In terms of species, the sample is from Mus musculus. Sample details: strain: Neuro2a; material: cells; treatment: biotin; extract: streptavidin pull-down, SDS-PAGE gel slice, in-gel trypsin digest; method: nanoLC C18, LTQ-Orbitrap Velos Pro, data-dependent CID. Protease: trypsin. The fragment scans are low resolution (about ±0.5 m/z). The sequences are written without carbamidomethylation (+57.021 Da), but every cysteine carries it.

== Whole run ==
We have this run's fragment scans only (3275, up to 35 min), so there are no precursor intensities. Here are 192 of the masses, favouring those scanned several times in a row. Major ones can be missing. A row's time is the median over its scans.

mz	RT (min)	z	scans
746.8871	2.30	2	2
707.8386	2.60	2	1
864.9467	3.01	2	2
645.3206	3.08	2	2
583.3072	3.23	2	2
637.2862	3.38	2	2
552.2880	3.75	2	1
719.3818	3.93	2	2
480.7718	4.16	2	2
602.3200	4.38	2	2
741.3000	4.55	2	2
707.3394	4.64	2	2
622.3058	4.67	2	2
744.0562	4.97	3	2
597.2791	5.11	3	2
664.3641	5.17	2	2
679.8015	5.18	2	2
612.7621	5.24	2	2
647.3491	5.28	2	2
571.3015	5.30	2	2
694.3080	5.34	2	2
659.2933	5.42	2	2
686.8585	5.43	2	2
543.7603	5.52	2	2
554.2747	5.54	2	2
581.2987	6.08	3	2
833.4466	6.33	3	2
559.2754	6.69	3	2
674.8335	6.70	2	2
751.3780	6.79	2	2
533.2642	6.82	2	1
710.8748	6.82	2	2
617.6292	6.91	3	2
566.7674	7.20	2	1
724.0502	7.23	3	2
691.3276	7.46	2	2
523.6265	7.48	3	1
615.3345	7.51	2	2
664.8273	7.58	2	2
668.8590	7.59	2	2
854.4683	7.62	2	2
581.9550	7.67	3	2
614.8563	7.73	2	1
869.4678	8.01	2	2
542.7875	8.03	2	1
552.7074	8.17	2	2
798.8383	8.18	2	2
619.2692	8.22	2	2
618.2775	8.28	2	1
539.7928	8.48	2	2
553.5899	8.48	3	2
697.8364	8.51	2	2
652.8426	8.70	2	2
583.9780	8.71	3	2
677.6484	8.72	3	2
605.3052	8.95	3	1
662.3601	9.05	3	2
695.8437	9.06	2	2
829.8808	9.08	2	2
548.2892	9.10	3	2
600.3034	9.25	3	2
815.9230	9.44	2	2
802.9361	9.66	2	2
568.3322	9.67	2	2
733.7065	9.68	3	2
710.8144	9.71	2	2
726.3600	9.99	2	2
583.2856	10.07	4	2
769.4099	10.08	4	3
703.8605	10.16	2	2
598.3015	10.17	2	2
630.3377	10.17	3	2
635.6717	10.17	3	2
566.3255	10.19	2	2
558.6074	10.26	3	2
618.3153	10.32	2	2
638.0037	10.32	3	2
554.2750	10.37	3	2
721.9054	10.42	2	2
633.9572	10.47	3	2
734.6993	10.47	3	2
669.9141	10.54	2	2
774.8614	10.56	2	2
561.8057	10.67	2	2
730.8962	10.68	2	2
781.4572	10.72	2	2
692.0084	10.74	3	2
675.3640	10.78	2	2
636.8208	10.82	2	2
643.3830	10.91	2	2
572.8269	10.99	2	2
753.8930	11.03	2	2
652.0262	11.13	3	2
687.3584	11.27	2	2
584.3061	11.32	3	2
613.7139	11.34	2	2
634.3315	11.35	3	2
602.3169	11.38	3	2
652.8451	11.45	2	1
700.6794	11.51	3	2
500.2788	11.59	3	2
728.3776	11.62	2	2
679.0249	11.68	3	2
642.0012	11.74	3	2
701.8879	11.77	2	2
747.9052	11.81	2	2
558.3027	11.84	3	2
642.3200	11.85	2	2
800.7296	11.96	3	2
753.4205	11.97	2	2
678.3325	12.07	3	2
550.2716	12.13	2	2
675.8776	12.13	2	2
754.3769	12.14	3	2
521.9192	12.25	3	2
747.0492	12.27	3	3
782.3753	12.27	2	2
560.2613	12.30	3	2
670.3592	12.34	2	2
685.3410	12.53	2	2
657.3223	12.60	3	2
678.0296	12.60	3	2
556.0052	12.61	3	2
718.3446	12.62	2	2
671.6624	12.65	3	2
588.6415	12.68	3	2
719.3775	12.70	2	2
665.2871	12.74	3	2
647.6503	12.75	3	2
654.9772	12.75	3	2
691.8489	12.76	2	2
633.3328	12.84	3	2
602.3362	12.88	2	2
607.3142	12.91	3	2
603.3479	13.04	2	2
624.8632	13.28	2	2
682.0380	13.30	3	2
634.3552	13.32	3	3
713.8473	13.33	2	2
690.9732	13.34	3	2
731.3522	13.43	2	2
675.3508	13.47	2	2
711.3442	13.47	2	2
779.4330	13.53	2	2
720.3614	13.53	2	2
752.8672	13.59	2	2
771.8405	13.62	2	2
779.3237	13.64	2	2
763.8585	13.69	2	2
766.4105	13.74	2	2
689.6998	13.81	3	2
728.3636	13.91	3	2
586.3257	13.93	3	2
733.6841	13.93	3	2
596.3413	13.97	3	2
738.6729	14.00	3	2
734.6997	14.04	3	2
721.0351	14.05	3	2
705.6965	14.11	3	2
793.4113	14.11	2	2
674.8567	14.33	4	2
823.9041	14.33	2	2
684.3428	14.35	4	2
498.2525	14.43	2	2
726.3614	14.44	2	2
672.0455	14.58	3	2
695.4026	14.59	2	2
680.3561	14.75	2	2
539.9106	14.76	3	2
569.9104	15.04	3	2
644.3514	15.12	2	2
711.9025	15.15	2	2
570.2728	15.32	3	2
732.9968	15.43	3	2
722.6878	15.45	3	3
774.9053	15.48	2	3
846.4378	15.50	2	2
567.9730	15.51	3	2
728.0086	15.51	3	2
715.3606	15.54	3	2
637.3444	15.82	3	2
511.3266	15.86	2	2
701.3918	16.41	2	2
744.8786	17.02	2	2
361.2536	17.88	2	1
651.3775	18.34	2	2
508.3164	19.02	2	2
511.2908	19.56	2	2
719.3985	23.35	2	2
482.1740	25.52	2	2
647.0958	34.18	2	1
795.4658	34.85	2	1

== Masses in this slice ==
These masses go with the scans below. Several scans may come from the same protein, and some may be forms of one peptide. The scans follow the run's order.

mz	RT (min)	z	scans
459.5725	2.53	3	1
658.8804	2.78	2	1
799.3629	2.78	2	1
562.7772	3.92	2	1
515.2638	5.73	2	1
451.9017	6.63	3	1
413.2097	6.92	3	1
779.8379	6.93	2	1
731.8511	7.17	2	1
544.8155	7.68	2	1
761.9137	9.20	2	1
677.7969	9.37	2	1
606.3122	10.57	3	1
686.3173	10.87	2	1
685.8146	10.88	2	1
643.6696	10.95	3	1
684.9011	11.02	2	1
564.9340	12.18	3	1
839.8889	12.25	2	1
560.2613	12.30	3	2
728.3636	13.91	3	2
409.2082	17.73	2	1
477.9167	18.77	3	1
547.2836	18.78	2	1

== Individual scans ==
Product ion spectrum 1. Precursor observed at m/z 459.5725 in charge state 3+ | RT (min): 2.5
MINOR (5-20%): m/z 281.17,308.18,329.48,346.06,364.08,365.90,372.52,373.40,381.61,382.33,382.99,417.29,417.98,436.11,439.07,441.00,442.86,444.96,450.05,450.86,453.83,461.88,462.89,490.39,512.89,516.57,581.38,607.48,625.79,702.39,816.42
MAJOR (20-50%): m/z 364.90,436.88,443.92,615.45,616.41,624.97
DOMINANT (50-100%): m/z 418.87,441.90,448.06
Peak identities:
346.06,y4
417.29,y5
615.45,y7
308.18,y7++
702.39,y8
816.42,y9
512.89,y11++
581.38,y12++
624.97,y13++
490.39,b4
516.57,b10++
453.83,parent-H2O+++
616.41,y7 13C
Match: KSHHANSPTAGAAK [secure]

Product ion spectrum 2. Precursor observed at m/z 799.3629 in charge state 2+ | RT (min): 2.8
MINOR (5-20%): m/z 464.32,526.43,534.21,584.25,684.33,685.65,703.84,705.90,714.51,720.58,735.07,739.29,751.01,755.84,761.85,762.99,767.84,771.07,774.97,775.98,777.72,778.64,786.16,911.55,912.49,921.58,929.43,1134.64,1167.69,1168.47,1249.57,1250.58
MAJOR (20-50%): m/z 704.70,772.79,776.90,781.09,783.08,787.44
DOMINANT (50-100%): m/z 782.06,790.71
Peak identities:
464.32,y4
929.43,y8
1167.69,y10
684.33,y12++
735.07,y13++
1134.64,b10
1249.57,b11
911.55,y8-H2O
584.25,y5-NH3 or y10++
790.71,parent-H2O++
1250.58,b11 13C
Match: ETTVTHQEAHDSSR [secure]

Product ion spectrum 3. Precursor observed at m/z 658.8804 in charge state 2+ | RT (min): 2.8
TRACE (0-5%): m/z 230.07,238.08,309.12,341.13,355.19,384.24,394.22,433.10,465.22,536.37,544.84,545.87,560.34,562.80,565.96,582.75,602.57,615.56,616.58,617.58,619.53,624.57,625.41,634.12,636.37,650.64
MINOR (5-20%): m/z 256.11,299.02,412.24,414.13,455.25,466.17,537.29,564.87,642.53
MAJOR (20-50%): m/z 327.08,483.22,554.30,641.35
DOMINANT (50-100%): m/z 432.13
Peak identities:
432.13,y4
414.13,b4
256.11,y2-H2O
483.22,b5-H2O
433.10,y4 13C
Match: LSNVSLTGLGTVR [uncertain] / VGAALAAGCTVVVK selected as M+1 [outside chance]
More than one peptide fits the precursor and some of the fragments.

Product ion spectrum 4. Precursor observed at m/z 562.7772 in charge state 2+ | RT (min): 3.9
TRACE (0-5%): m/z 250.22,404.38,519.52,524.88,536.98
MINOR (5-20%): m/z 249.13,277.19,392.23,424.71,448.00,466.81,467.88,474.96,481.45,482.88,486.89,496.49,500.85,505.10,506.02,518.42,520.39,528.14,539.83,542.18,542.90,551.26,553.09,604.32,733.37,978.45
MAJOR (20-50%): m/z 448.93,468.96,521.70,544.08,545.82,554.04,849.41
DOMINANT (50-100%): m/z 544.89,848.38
Peak identities:
404.38,y3
604.32,y5
733.37,y6
848.38,y7
424.71,y7++
277.19,b2
392.23,b3
849.41,b7
978.45,b8
249.13,a2
554.04,parent-H2O++
Match: YLDEAEKEK [secure]

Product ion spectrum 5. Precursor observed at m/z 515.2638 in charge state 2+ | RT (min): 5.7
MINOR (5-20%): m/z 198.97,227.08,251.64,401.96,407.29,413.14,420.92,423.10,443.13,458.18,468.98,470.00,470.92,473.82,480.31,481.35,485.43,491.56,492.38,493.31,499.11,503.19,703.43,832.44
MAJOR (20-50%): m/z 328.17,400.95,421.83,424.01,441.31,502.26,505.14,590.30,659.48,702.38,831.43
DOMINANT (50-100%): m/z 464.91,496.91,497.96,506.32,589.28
Peak identities:
502.26,y4
251.64,y4++
589.28,y5
702.38,y6
831.43,y7
464.91,y8++
198.97,b2
328.17,b3
441.31,b4
407.29,y7-H2O++
506.32,parent-H2O++
503.19,y4 13C
590.30,y5 13C
703.43,y6 13C
832.44,y7 13C
Match: TPELSPTER [secure]

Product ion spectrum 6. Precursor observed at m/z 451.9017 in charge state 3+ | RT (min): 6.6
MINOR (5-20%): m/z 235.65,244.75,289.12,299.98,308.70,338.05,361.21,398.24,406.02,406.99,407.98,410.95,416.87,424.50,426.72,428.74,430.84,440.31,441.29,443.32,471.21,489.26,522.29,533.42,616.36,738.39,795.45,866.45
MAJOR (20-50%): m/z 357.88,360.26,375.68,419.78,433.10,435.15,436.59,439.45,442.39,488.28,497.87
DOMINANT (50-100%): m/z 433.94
Peak identities:
289.12,y2
360.26,y3
488.28,y4
244.75,y4++
616.36,y6
308.70,y6++
416.87,y8++
522.29,b4
738.39,b6
795.45,b7
398.24,b7++
866.45,b8
433.94,b8++
497.87,b9++
533.42,b10++
471.21,y4-NH3
361.21,y3 13C
489.26,y4 13C
Match: KVFFSEGAQANR [secure]

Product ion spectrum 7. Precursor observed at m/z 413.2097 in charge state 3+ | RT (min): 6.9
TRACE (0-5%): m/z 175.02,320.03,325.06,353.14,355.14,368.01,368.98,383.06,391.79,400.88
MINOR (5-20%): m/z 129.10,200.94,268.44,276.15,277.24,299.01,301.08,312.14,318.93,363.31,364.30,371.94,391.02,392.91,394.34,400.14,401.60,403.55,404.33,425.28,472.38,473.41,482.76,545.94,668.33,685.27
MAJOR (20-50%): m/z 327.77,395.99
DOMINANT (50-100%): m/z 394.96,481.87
Peak identities:
175.02,y1
312.14,y2
425.28,y3
668.33,y5
400.14,y6++
481.87,y7++
545.94,y8++
276.15,b2
685.27,b5
Match: FKYMDQLHR [secure]

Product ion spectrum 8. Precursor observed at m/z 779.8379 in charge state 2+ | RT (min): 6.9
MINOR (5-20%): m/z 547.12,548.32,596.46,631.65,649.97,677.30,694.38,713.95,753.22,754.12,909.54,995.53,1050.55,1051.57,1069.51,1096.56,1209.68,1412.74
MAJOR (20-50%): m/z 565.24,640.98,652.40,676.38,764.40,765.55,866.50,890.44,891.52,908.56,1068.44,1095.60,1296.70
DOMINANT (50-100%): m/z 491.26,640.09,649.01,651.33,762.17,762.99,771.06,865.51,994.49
Peak identities:
491.26,y4
651.33,y5
764.40,y6
865.51,y7
994.49,y8
1095.60,y9
1209.68,y10
1296.70,y11
649.01,y11++
565.24,b5
694.38,b6
908.56,b8
1068.44,b9
1412.74,b12
596.46,y10-H2O++
547.12,b5-H2O
676.38,b6-H2O
890.44,b8-H2O
1050.55,b9-H2O
548.32,b5-NH3 or y9++
771.06,parent-H2O++
652.40,y5 13C
765.55,y6 13C
866.50,y7 13C
909.54,b8 13C
995.53,y8 13C
1051.57,b9-H2O 13C
1069.51,b9 13C
1096.56,y9 13C
Match: DFSNTETLCSEQK [secure]

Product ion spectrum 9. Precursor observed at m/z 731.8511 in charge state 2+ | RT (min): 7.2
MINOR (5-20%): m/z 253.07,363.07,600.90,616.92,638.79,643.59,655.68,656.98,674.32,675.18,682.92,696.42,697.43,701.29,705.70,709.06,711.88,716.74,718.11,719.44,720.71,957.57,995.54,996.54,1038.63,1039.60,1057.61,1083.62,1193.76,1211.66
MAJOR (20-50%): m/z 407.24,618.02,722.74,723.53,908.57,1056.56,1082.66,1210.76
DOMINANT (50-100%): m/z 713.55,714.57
Peak identities:
407.24,y3
908.57,y8
995.54,y9
1082.66,y10
1210.76,y11
674.32,y12++
253.07,b2
957.57,b9
1056.56,b10
1038.63,b10-H2O
1039.60,b10-NH3
722.74,parent-H2O++
1057.61,b10 13C
1083.62,y10 13C
1211.66,y11 13C
Match: DHQSSPYAAVPYK [secure]

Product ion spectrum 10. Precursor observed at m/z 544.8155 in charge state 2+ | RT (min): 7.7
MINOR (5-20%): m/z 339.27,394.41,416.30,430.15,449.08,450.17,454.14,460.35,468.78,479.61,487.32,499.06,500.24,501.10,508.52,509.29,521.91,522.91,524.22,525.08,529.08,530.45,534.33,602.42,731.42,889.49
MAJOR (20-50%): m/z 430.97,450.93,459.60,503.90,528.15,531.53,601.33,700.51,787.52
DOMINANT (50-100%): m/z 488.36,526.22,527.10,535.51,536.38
Peak identities:
416.30,y3
487.32,y4
601.33,y5
700.51,y6
787.52,y7
394.41,y7++
488.36,b5 or y9++
535.51,parent-H2O++
Match: IGMSVNALRK [secure]

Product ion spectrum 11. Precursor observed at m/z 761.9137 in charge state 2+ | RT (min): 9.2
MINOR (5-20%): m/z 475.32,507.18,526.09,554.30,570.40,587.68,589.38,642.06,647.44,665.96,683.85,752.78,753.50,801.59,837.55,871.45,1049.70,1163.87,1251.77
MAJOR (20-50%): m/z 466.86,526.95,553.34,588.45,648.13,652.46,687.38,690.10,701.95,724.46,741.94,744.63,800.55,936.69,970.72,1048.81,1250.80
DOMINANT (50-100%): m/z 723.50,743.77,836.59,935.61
Peak identities:
553.34,y4
652.46,y5
723.50,y6
836.59,y7
935.61,y8
1048.81,y9
1163.87,y10
1250.80,y11
690.10,y12++
475.32,b5
588.45,b6
687.38,b7
800.55,b8
970.72,b10
570.40,b6-H2O
554.30,y4 13C
589.38,b6 13C
724.46,y6 13C
801.59,b8 13C
837.55,y7 13C
936.69,y8 13C
1049.70,y9 13C
1251.77,y11 13C
Match: SGKSDIVIAVTYNR [secure]

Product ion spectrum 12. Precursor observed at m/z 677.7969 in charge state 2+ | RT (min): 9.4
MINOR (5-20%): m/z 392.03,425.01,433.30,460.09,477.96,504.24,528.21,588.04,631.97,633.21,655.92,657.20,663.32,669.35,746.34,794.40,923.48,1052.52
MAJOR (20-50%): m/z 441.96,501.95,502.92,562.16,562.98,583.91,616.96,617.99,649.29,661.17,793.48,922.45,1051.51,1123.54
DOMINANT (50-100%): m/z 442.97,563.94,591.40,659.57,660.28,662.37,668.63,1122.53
Peak identities:
504.24,y4
591.40,y5
662.37,y6
793.48,y7
922.45,y8
1051.51,y9
1122.53,y10
433.30,b4
562.16,b5
746.34,b7-H2O
668.63,parent-H2O++
663.32,y6 13C
794.40,y7 13C
923.48,y8 13C
1052.52,y9 13C
1123.54,y10 13C
Match: MTAEEMASDELK [secure]

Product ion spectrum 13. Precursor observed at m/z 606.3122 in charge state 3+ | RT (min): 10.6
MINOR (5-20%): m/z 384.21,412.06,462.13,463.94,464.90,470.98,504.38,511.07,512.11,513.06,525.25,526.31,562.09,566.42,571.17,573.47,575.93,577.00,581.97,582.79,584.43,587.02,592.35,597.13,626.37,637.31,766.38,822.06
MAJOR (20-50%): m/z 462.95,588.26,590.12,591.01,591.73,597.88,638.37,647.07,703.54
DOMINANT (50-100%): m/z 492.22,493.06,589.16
Peak identities:
566.42,y4
637.31,y5
766.38,y6
512.11,y8++
647.07,y10++
703.54,y11++
412.06,b5
525.25,b6
638.37,b7
462.13,b9++
526.31,b10++
591.01,b11++
626.37,b12++
822.06,b15++
Match: (pyro)-QGSGVILRQEEAEYVR [secure]

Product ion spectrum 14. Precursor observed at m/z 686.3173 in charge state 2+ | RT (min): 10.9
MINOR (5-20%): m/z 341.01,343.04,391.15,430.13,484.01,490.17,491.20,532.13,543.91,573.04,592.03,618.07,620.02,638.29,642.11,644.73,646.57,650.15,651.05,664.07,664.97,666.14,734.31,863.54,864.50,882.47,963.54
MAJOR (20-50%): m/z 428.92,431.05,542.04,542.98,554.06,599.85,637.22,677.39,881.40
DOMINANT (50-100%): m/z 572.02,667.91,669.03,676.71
Peak identities:
491.20,y5
881.40,y8
391.15,b3
490.17,b4
637.22,b5
734.31,y7 or b6-NH3
676.71,parent-H2O++
638.29,b5 13C
882.47,y8 13C
Match: LNYVFNEGEANT selected as M+1 [favoured]

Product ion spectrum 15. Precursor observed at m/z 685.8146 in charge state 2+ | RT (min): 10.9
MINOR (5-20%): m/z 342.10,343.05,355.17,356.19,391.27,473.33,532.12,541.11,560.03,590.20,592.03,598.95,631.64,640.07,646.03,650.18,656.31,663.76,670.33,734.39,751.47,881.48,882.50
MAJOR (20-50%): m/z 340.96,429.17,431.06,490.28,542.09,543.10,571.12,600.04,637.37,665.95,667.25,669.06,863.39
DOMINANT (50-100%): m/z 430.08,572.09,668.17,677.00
Peak identities:
734.39,y7
881.48,y8
391.27,b3
490.28,b4
637.37,b5
751.47,b6
473.33,b4-NH3
863.39,y8-H2O or b7-NH3
677.00,parent-H2O++
882.50,y8 13C
Match: LNYVFNEGEANT [probable]

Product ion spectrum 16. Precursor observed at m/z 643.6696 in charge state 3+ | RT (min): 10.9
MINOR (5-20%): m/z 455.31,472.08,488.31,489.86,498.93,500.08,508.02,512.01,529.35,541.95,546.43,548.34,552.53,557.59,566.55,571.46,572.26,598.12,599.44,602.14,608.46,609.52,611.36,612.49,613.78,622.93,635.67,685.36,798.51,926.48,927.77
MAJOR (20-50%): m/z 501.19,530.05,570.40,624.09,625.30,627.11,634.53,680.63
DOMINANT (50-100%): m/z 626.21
Peak identities:
570.40,y5
685.36,y6
798.51,y7
926.48,y8
566.55,b10++
622.93,b11++
680.63,b12++
571.46,y5 13C
Match: YNRN(deam)GVNALQLDPALNR [uncertain] / YNRNGVN(deam)ALQLDPALNR [outside chance] / YN(deam)RNGVNALQLDPALNR [outside chance] / YNRNGVNALQ(deam)LDPALNR [outside chance]
The site of the modification is ambiguous.

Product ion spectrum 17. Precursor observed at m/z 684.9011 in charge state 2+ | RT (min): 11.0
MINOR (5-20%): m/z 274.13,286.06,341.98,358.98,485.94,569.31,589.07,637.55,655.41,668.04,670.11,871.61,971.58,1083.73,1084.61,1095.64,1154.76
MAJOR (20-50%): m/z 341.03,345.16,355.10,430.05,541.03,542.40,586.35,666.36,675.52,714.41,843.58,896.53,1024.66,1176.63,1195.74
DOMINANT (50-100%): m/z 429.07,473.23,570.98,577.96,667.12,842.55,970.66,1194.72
Peak identities:
274.13,y2
345.16,y3
473.23,y4
586.35,y5
714.41,y6
842.55,y7
970.66,y8
485.94,y8++
1083.73,y9
542.40,y9++
1154.76,y10
577.96,y10++
286.06,b3
655.41,b6
896.53,b8
1024.66,b9
1095.64,b10
1194.72,b11
569.31,y5-NH3
1176.63,b11-H2O
675.52,parent-H2O++
843.58,y7 13C
971.58,y8 13C
1084.61,y9 13C
1195.74,b11 13C
Match: TLALQQQLQAVR [secure]

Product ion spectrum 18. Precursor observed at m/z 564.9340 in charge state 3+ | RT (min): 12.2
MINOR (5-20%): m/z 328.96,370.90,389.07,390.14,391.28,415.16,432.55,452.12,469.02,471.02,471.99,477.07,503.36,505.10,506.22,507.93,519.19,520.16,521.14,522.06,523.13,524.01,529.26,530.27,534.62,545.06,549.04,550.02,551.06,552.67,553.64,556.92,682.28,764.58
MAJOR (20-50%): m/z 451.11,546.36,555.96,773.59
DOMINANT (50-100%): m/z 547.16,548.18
Peak identities:
391.28,y3
519.19,y4
682.28,y5
773.59,b13++
Match: NSESGYILFYQSRE [probable]

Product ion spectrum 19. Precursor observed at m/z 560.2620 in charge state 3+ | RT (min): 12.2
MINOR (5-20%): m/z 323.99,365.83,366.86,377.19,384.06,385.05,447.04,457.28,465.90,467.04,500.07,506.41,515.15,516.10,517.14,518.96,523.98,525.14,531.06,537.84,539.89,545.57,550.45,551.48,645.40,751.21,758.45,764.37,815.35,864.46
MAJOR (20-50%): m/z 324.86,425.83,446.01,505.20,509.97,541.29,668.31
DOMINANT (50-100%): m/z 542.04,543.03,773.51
Peak identities:
377.19,y3
505.20,y4
668.31,y5
815.35,y6
864.46,b8
773.51,b13++
Match: NSESGYILFYQSRD [probable]

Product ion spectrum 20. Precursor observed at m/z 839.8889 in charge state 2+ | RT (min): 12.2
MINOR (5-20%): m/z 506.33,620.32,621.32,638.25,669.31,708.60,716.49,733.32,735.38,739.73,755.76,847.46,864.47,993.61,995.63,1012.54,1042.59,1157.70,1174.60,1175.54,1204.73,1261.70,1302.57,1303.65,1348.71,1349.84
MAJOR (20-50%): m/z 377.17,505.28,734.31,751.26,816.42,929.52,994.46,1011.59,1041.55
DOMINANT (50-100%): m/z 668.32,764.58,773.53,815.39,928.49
Same neutral mass as scan 19, in a different charge state and at about the same time. The peaks in common include scan 19's b8, b13++, y3, y4, y5 and y6.
Peak identities:
377.17,y3
505.28,y4
668.32,y5
815.39,y6
928.49,y7
1041.55,y8
1204.73,y9
1261.70,y10
1348.71,y11
739.73,y12++
638.25,b6
751.26,b7
864.47,b8
1011.59,b9
1174.60,b10
1302.57,b11
773.53,b13++
620.32,b6-H2O
733.32,b7-H2O
734.31,b7-NH3
847.46,b8-NH3
994.46,b9-NH3
1157.70,b10-NH3
764.58,b13-H2O++
506.33,y4 13C
669.31,y5 13C
735.38,b7-NH3 13C
816.42,y6 13C
929.52,y7 13C
995.63,b9-NH3 13C
1012.54,b9 13C
1042.59,y8 13C
1175.54,b10 13C
1303.65,b11 13C
1349.84,y11 13C
Match: NSESGYILFYQSRD [secure]

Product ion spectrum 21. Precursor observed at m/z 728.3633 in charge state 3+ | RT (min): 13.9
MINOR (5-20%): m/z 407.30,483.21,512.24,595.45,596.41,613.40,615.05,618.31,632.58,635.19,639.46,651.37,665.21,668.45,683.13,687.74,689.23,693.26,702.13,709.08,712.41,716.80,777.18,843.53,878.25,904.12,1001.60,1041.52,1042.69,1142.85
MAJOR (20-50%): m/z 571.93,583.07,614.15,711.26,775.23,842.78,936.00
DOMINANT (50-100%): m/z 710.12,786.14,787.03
Peak identities:
618.31,y5
1142.85,y10
571.93,y10++
689.23,y12++
786.14,y14++
842.78,y15++
878.25,y16++
613.40,b6
710.12,b7
1041.52,b10
777.18,y14-H2O++
483.21,b5-NH3
596.41,b6-NH3
512.24,b10-H2O++
1042.69,b10 13C
Match: QGQDAIPPPDPGEQIFNLPK with a sodium ion in place of a proton (+21.982 Da) (unlocalised) [uncertain]

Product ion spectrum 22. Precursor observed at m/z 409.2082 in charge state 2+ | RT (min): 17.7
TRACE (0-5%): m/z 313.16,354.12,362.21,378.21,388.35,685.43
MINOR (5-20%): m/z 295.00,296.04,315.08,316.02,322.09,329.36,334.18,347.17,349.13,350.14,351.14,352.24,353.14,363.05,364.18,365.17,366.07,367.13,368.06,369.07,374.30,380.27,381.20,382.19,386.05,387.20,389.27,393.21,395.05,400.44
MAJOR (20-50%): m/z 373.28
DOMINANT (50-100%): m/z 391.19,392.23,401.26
Peak identities: nothing assigned
Match: not identified

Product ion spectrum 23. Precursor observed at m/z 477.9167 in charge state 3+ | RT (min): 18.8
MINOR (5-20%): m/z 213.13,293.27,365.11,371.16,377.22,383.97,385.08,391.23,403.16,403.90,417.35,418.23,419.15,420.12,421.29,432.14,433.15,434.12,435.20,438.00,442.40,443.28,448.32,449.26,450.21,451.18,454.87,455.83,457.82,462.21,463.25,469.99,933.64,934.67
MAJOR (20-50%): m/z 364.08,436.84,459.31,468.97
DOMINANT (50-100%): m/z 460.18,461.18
Peak identities:
403.16,y3
450.21,y7++ or b8++
Match: KVPAHMPHMIDR [uncertain]

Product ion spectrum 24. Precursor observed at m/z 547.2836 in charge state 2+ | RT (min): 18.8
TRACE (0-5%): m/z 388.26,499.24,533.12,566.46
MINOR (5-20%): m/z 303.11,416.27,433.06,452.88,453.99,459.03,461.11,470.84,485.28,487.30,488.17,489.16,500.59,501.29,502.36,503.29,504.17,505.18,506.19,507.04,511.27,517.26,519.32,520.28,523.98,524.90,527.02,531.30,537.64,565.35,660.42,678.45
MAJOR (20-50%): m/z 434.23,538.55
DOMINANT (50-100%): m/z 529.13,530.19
Peak identities:
434.23,y4
565.35,y5
678.45,y6
303.11,b2
416.27,b3
529.13,b4
511.27,b4-H2O
388.26,a3
660.42,b5 or y6-H2O
538.55,parent-H2O++
566.46,y5 13C
Match: (ac)-MEILMTVSK [probable]

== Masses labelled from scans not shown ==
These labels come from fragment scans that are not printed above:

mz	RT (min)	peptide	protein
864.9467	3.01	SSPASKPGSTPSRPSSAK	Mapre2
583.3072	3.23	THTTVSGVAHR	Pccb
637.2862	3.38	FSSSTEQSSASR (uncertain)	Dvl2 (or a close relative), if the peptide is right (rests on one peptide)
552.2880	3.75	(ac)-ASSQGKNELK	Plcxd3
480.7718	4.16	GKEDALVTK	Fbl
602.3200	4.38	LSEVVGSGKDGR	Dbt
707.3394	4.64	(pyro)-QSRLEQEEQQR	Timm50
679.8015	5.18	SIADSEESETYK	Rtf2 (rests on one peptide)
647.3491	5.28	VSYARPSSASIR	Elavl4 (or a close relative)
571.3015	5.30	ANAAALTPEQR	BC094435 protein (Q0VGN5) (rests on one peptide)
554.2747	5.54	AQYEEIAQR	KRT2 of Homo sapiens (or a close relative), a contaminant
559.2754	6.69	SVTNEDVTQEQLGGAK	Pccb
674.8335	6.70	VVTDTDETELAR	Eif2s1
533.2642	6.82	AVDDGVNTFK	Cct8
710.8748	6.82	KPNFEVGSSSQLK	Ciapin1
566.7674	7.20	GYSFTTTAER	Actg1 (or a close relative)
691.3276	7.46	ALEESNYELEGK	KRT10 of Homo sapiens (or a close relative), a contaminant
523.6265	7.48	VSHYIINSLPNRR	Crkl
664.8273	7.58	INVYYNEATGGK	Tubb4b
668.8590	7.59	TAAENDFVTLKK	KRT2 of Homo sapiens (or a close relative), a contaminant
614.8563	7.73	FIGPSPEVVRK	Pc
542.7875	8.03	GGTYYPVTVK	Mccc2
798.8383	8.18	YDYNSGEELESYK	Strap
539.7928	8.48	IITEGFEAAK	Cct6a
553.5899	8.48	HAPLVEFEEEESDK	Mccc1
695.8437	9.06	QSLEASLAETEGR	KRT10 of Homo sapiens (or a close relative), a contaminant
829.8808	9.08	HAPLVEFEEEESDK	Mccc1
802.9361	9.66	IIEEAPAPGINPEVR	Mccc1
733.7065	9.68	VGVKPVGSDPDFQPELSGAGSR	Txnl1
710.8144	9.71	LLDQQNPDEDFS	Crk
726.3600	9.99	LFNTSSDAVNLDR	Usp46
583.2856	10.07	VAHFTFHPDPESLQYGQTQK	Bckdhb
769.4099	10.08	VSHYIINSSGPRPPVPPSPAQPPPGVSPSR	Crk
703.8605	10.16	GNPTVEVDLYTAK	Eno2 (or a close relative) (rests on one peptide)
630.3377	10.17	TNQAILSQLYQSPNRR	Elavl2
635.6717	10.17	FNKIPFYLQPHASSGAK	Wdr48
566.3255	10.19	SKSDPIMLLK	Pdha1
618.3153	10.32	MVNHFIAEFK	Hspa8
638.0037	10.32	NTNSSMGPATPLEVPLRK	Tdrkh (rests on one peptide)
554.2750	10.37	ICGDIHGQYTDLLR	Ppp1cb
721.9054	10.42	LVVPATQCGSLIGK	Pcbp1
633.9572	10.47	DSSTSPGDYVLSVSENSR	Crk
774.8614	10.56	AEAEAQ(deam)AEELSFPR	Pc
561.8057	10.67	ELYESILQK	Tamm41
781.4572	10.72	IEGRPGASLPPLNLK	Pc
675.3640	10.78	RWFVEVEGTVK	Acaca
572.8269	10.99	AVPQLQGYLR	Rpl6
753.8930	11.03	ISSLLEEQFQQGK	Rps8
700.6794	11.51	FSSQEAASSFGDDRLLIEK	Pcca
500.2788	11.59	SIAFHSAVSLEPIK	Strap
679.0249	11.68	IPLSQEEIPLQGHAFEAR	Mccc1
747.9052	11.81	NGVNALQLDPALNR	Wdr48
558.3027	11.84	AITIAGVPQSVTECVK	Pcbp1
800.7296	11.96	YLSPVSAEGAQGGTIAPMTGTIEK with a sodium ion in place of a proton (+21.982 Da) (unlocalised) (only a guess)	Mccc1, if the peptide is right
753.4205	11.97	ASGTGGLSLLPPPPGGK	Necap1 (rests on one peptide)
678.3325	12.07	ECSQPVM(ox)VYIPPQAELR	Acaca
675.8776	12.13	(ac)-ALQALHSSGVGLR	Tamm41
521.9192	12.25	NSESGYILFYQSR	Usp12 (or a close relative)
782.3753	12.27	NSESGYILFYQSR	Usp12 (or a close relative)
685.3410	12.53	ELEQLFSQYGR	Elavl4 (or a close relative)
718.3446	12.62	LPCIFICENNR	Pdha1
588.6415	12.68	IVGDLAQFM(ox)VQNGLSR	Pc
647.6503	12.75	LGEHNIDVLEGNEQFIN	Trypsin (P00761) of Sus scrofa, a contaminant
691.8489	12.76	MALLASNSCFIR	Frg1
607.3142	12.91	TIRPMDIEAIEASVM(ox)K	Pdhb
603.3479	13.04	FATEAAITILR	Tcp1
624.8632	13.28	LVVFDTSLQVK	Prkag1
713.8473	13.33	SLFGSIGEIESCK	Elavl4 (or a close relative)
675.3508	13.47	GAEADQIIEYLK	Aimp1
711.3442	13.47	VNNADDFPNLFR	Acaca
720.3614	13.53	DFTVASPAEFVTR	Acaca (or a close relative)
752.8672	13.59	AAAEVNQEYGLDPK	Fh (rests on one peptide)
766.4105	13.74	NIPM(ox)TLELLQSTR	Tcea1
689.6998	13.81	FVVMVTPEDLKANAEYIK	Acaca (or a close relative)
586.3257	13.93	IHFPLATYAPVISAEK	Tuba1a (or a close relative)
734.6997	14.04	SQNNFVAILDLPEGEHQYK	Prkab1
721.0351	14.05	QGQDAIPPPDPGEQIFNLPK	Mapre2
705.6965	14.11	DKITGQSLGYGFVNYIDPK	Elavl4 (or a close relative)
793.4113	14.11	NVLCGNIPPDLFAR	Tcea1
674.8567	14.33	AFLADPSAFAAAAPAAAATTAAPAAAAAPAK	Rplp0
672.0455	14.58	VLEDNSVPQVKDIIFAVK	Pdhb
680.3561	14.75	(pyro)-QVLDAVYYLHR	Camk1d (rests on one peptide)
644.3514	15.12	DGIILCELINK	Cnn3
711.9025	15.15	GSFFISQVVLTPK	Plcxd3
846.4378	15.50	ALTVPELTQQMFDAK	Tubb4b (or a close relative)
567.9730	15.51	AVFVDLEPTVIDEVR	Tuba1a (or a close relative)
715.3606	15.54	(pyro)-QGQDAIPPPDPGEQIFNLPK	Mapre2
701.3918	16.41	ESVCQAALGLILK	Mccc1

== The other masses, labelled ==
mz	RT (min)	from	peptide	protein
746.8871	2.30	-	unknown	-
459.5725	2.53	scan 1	KSHHANSPTAGAAK	Mapre2
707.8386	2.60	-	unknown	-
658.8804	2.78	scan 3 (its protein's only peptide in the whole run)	LSNVSLTGLGTVR (only a guess)	Prkd1, if the peptide is right (rests on one peptide)
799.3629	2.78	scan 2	ETTVTHQEAHDSSR	Hax1
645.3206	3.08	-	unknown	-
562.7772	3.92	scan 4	YLDEAEKEK	Hmg20b
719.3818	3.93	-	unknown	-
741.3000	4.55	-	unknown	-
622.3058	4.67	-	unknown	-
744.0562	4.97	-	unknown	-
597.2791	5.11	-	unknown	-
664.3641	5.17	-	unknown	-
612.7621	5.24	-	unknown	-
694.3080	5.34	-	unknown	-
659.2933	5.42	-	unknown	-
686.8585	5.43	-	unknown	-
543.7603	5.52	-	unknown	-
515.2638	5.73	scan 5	TPELSPTER	Acaca
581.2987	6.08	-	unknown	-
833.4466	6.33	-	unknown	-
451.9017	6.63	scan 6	KVFFSEGAQANR	Mccc1
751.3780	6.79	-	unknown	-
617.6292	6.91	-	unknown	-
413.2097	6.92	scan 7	FKYMDQLHR	Usp12
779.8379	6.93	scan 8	DFSNTETLCSEQK	Usp46
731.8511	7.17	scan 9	DHQSSPYAAVPYK	Phox2b
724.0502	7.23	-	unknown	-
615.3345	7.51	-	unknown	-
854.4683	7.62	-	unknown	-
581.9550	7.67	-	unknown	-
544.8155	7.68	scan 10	IGMSVNALRK	Tcea1
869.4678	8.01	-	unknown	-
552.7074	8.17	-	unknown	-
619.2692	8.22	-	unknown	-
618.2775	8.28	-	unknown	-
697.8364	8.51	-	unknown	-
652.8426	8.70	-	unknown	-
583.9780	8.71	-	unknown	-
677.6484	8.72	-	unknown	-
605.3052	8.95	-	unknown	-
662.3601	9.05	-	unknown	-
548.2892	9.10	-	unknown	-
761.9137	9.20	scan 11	SGKSDIVIAVTYNR	Mccc1
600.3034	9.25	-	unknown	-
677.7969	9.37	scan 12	MTAEEMASDELK	Tcea1
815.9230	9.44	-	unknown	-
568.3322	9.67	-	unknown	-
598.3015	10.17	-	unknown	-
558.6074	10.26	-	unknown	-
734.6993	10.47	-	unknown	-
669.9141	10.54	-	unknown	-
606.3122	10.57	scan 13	(pyro)-QGSGVILRQEEAEYVR	Crk
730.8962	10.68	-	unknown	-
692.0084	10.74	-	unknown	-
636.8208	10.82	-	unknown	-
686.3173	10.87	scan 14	LNYVFNEGEANT selected as M+1 (uncertain)	Plcxd3, if the peptide is right
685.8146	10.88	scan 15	LNYVFNEGEANT	Plcxd3
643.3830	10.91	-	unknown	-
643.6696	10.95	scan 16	YNRN(deam)GVNALQLDPALNR (only a guess)	Wdr48, if the peptide is right
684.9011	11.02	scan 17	TLALQQQLQAVR	Hmg20b
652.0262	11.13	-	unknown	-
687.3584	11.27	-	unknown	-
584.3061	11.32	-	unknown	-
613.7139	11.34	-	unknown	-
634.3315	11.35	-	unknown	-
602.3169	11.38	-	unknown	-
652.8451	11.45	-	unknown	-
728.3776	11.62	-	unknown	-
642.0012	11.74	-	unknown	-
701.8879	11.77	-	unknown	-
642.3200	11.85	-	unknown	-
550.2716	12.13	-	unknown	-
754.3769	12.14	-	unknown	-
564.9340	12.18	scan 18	NSESGYILFYQSRE	Usp46
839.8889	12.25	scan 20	NSESGYILFYQSRD	Usp12
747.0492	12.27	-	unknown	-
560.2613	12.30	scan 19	NSESGYILFYQSRD	Usp12
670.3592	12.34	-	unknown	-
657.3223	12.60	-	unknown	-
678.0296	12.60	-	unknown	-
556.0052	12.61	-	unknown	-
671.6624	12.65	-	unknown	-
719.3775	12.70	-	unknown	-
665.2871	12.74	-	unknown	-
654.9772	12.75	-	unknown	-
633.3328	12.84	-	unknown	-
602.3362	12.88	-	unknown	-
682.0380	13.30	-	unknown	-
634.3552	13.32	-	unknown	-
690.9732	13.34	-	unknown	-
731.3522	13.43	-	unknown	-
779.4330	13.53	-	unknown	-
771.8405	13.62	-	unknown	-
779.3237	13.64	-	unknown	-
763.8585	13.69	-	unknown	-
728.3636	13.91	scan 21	QGQDAIPPPDPGEQIFNLPK and a sodium ion in place of a proton (+21.982 Da), position not fixed by the fragments (only a guess)	Mapre2, if the peptide is right
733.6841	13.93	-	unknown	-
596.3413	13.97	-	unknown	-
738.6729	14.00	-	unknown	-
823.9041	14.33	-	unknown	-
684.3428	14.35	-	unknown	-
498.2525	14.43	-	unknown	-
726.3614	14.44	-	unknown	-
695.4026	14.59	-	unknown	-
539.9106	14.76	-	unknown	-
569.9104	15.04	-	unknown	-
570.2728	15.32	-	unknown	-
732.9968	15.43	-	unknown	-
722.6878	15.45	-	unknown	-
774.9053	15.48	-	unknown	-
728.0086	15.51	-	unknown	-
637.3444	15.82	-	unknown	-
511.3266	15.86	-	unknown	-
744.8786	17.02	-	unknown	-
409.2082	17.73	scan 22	unknown	-
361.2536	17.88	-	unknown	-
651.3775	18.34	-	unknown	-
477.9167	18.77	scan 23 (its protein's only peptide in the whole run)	KVPAHMPHMIDR (uncertain)	Gnptab, if the peptide is right (rests on one peptide)
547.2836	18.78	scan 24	(ac)-MEILMTVSK	Usp12
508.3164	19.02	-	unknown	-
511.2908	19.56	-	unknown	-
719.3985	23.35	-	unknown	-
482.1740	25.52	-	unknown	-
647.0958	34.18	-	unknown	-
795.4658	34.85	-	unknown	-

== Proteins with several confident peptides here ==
- Scans 4 and 17: 2 peptides of SWI/SNF-related matrix-associated actin-dependent regulator of chromatin subfamily E member 1-related (Hmg20b, Q9Z104). These scans cover residues 119-127 and 245-256 of its 317 residues.
- Scans 6 and 11: 2 peptides of Methylcrotonoyl-CoA carboxylase subunit alpha, mitochondrial (Mccc1, Q99MR8). These scans cover residues 553-566 and 692-703 of its 717 residues.
- Scans 7, 19, 20 and 24: 3 peptides of Ubiquitin carboxyl-terminal hydrolase 12 (Usp12, Q9D9M2). These scans cover residues 1-9, 262-270 and 357-370 of its 370 residues.
- Scans 8 and 18: 2 peptides of Ubiquitin carboxyl-terminal hydrolase 46 (Usp46, P62069). These scans cover residues 214-226 and 353-366 of its 366 residues.
- Scans 10 and 12: 2 peptides of Transcription elongation factor A protein 1 (Tcea1, P10711). These scans cover residues 46-55 and 223-234 of its 301 residues.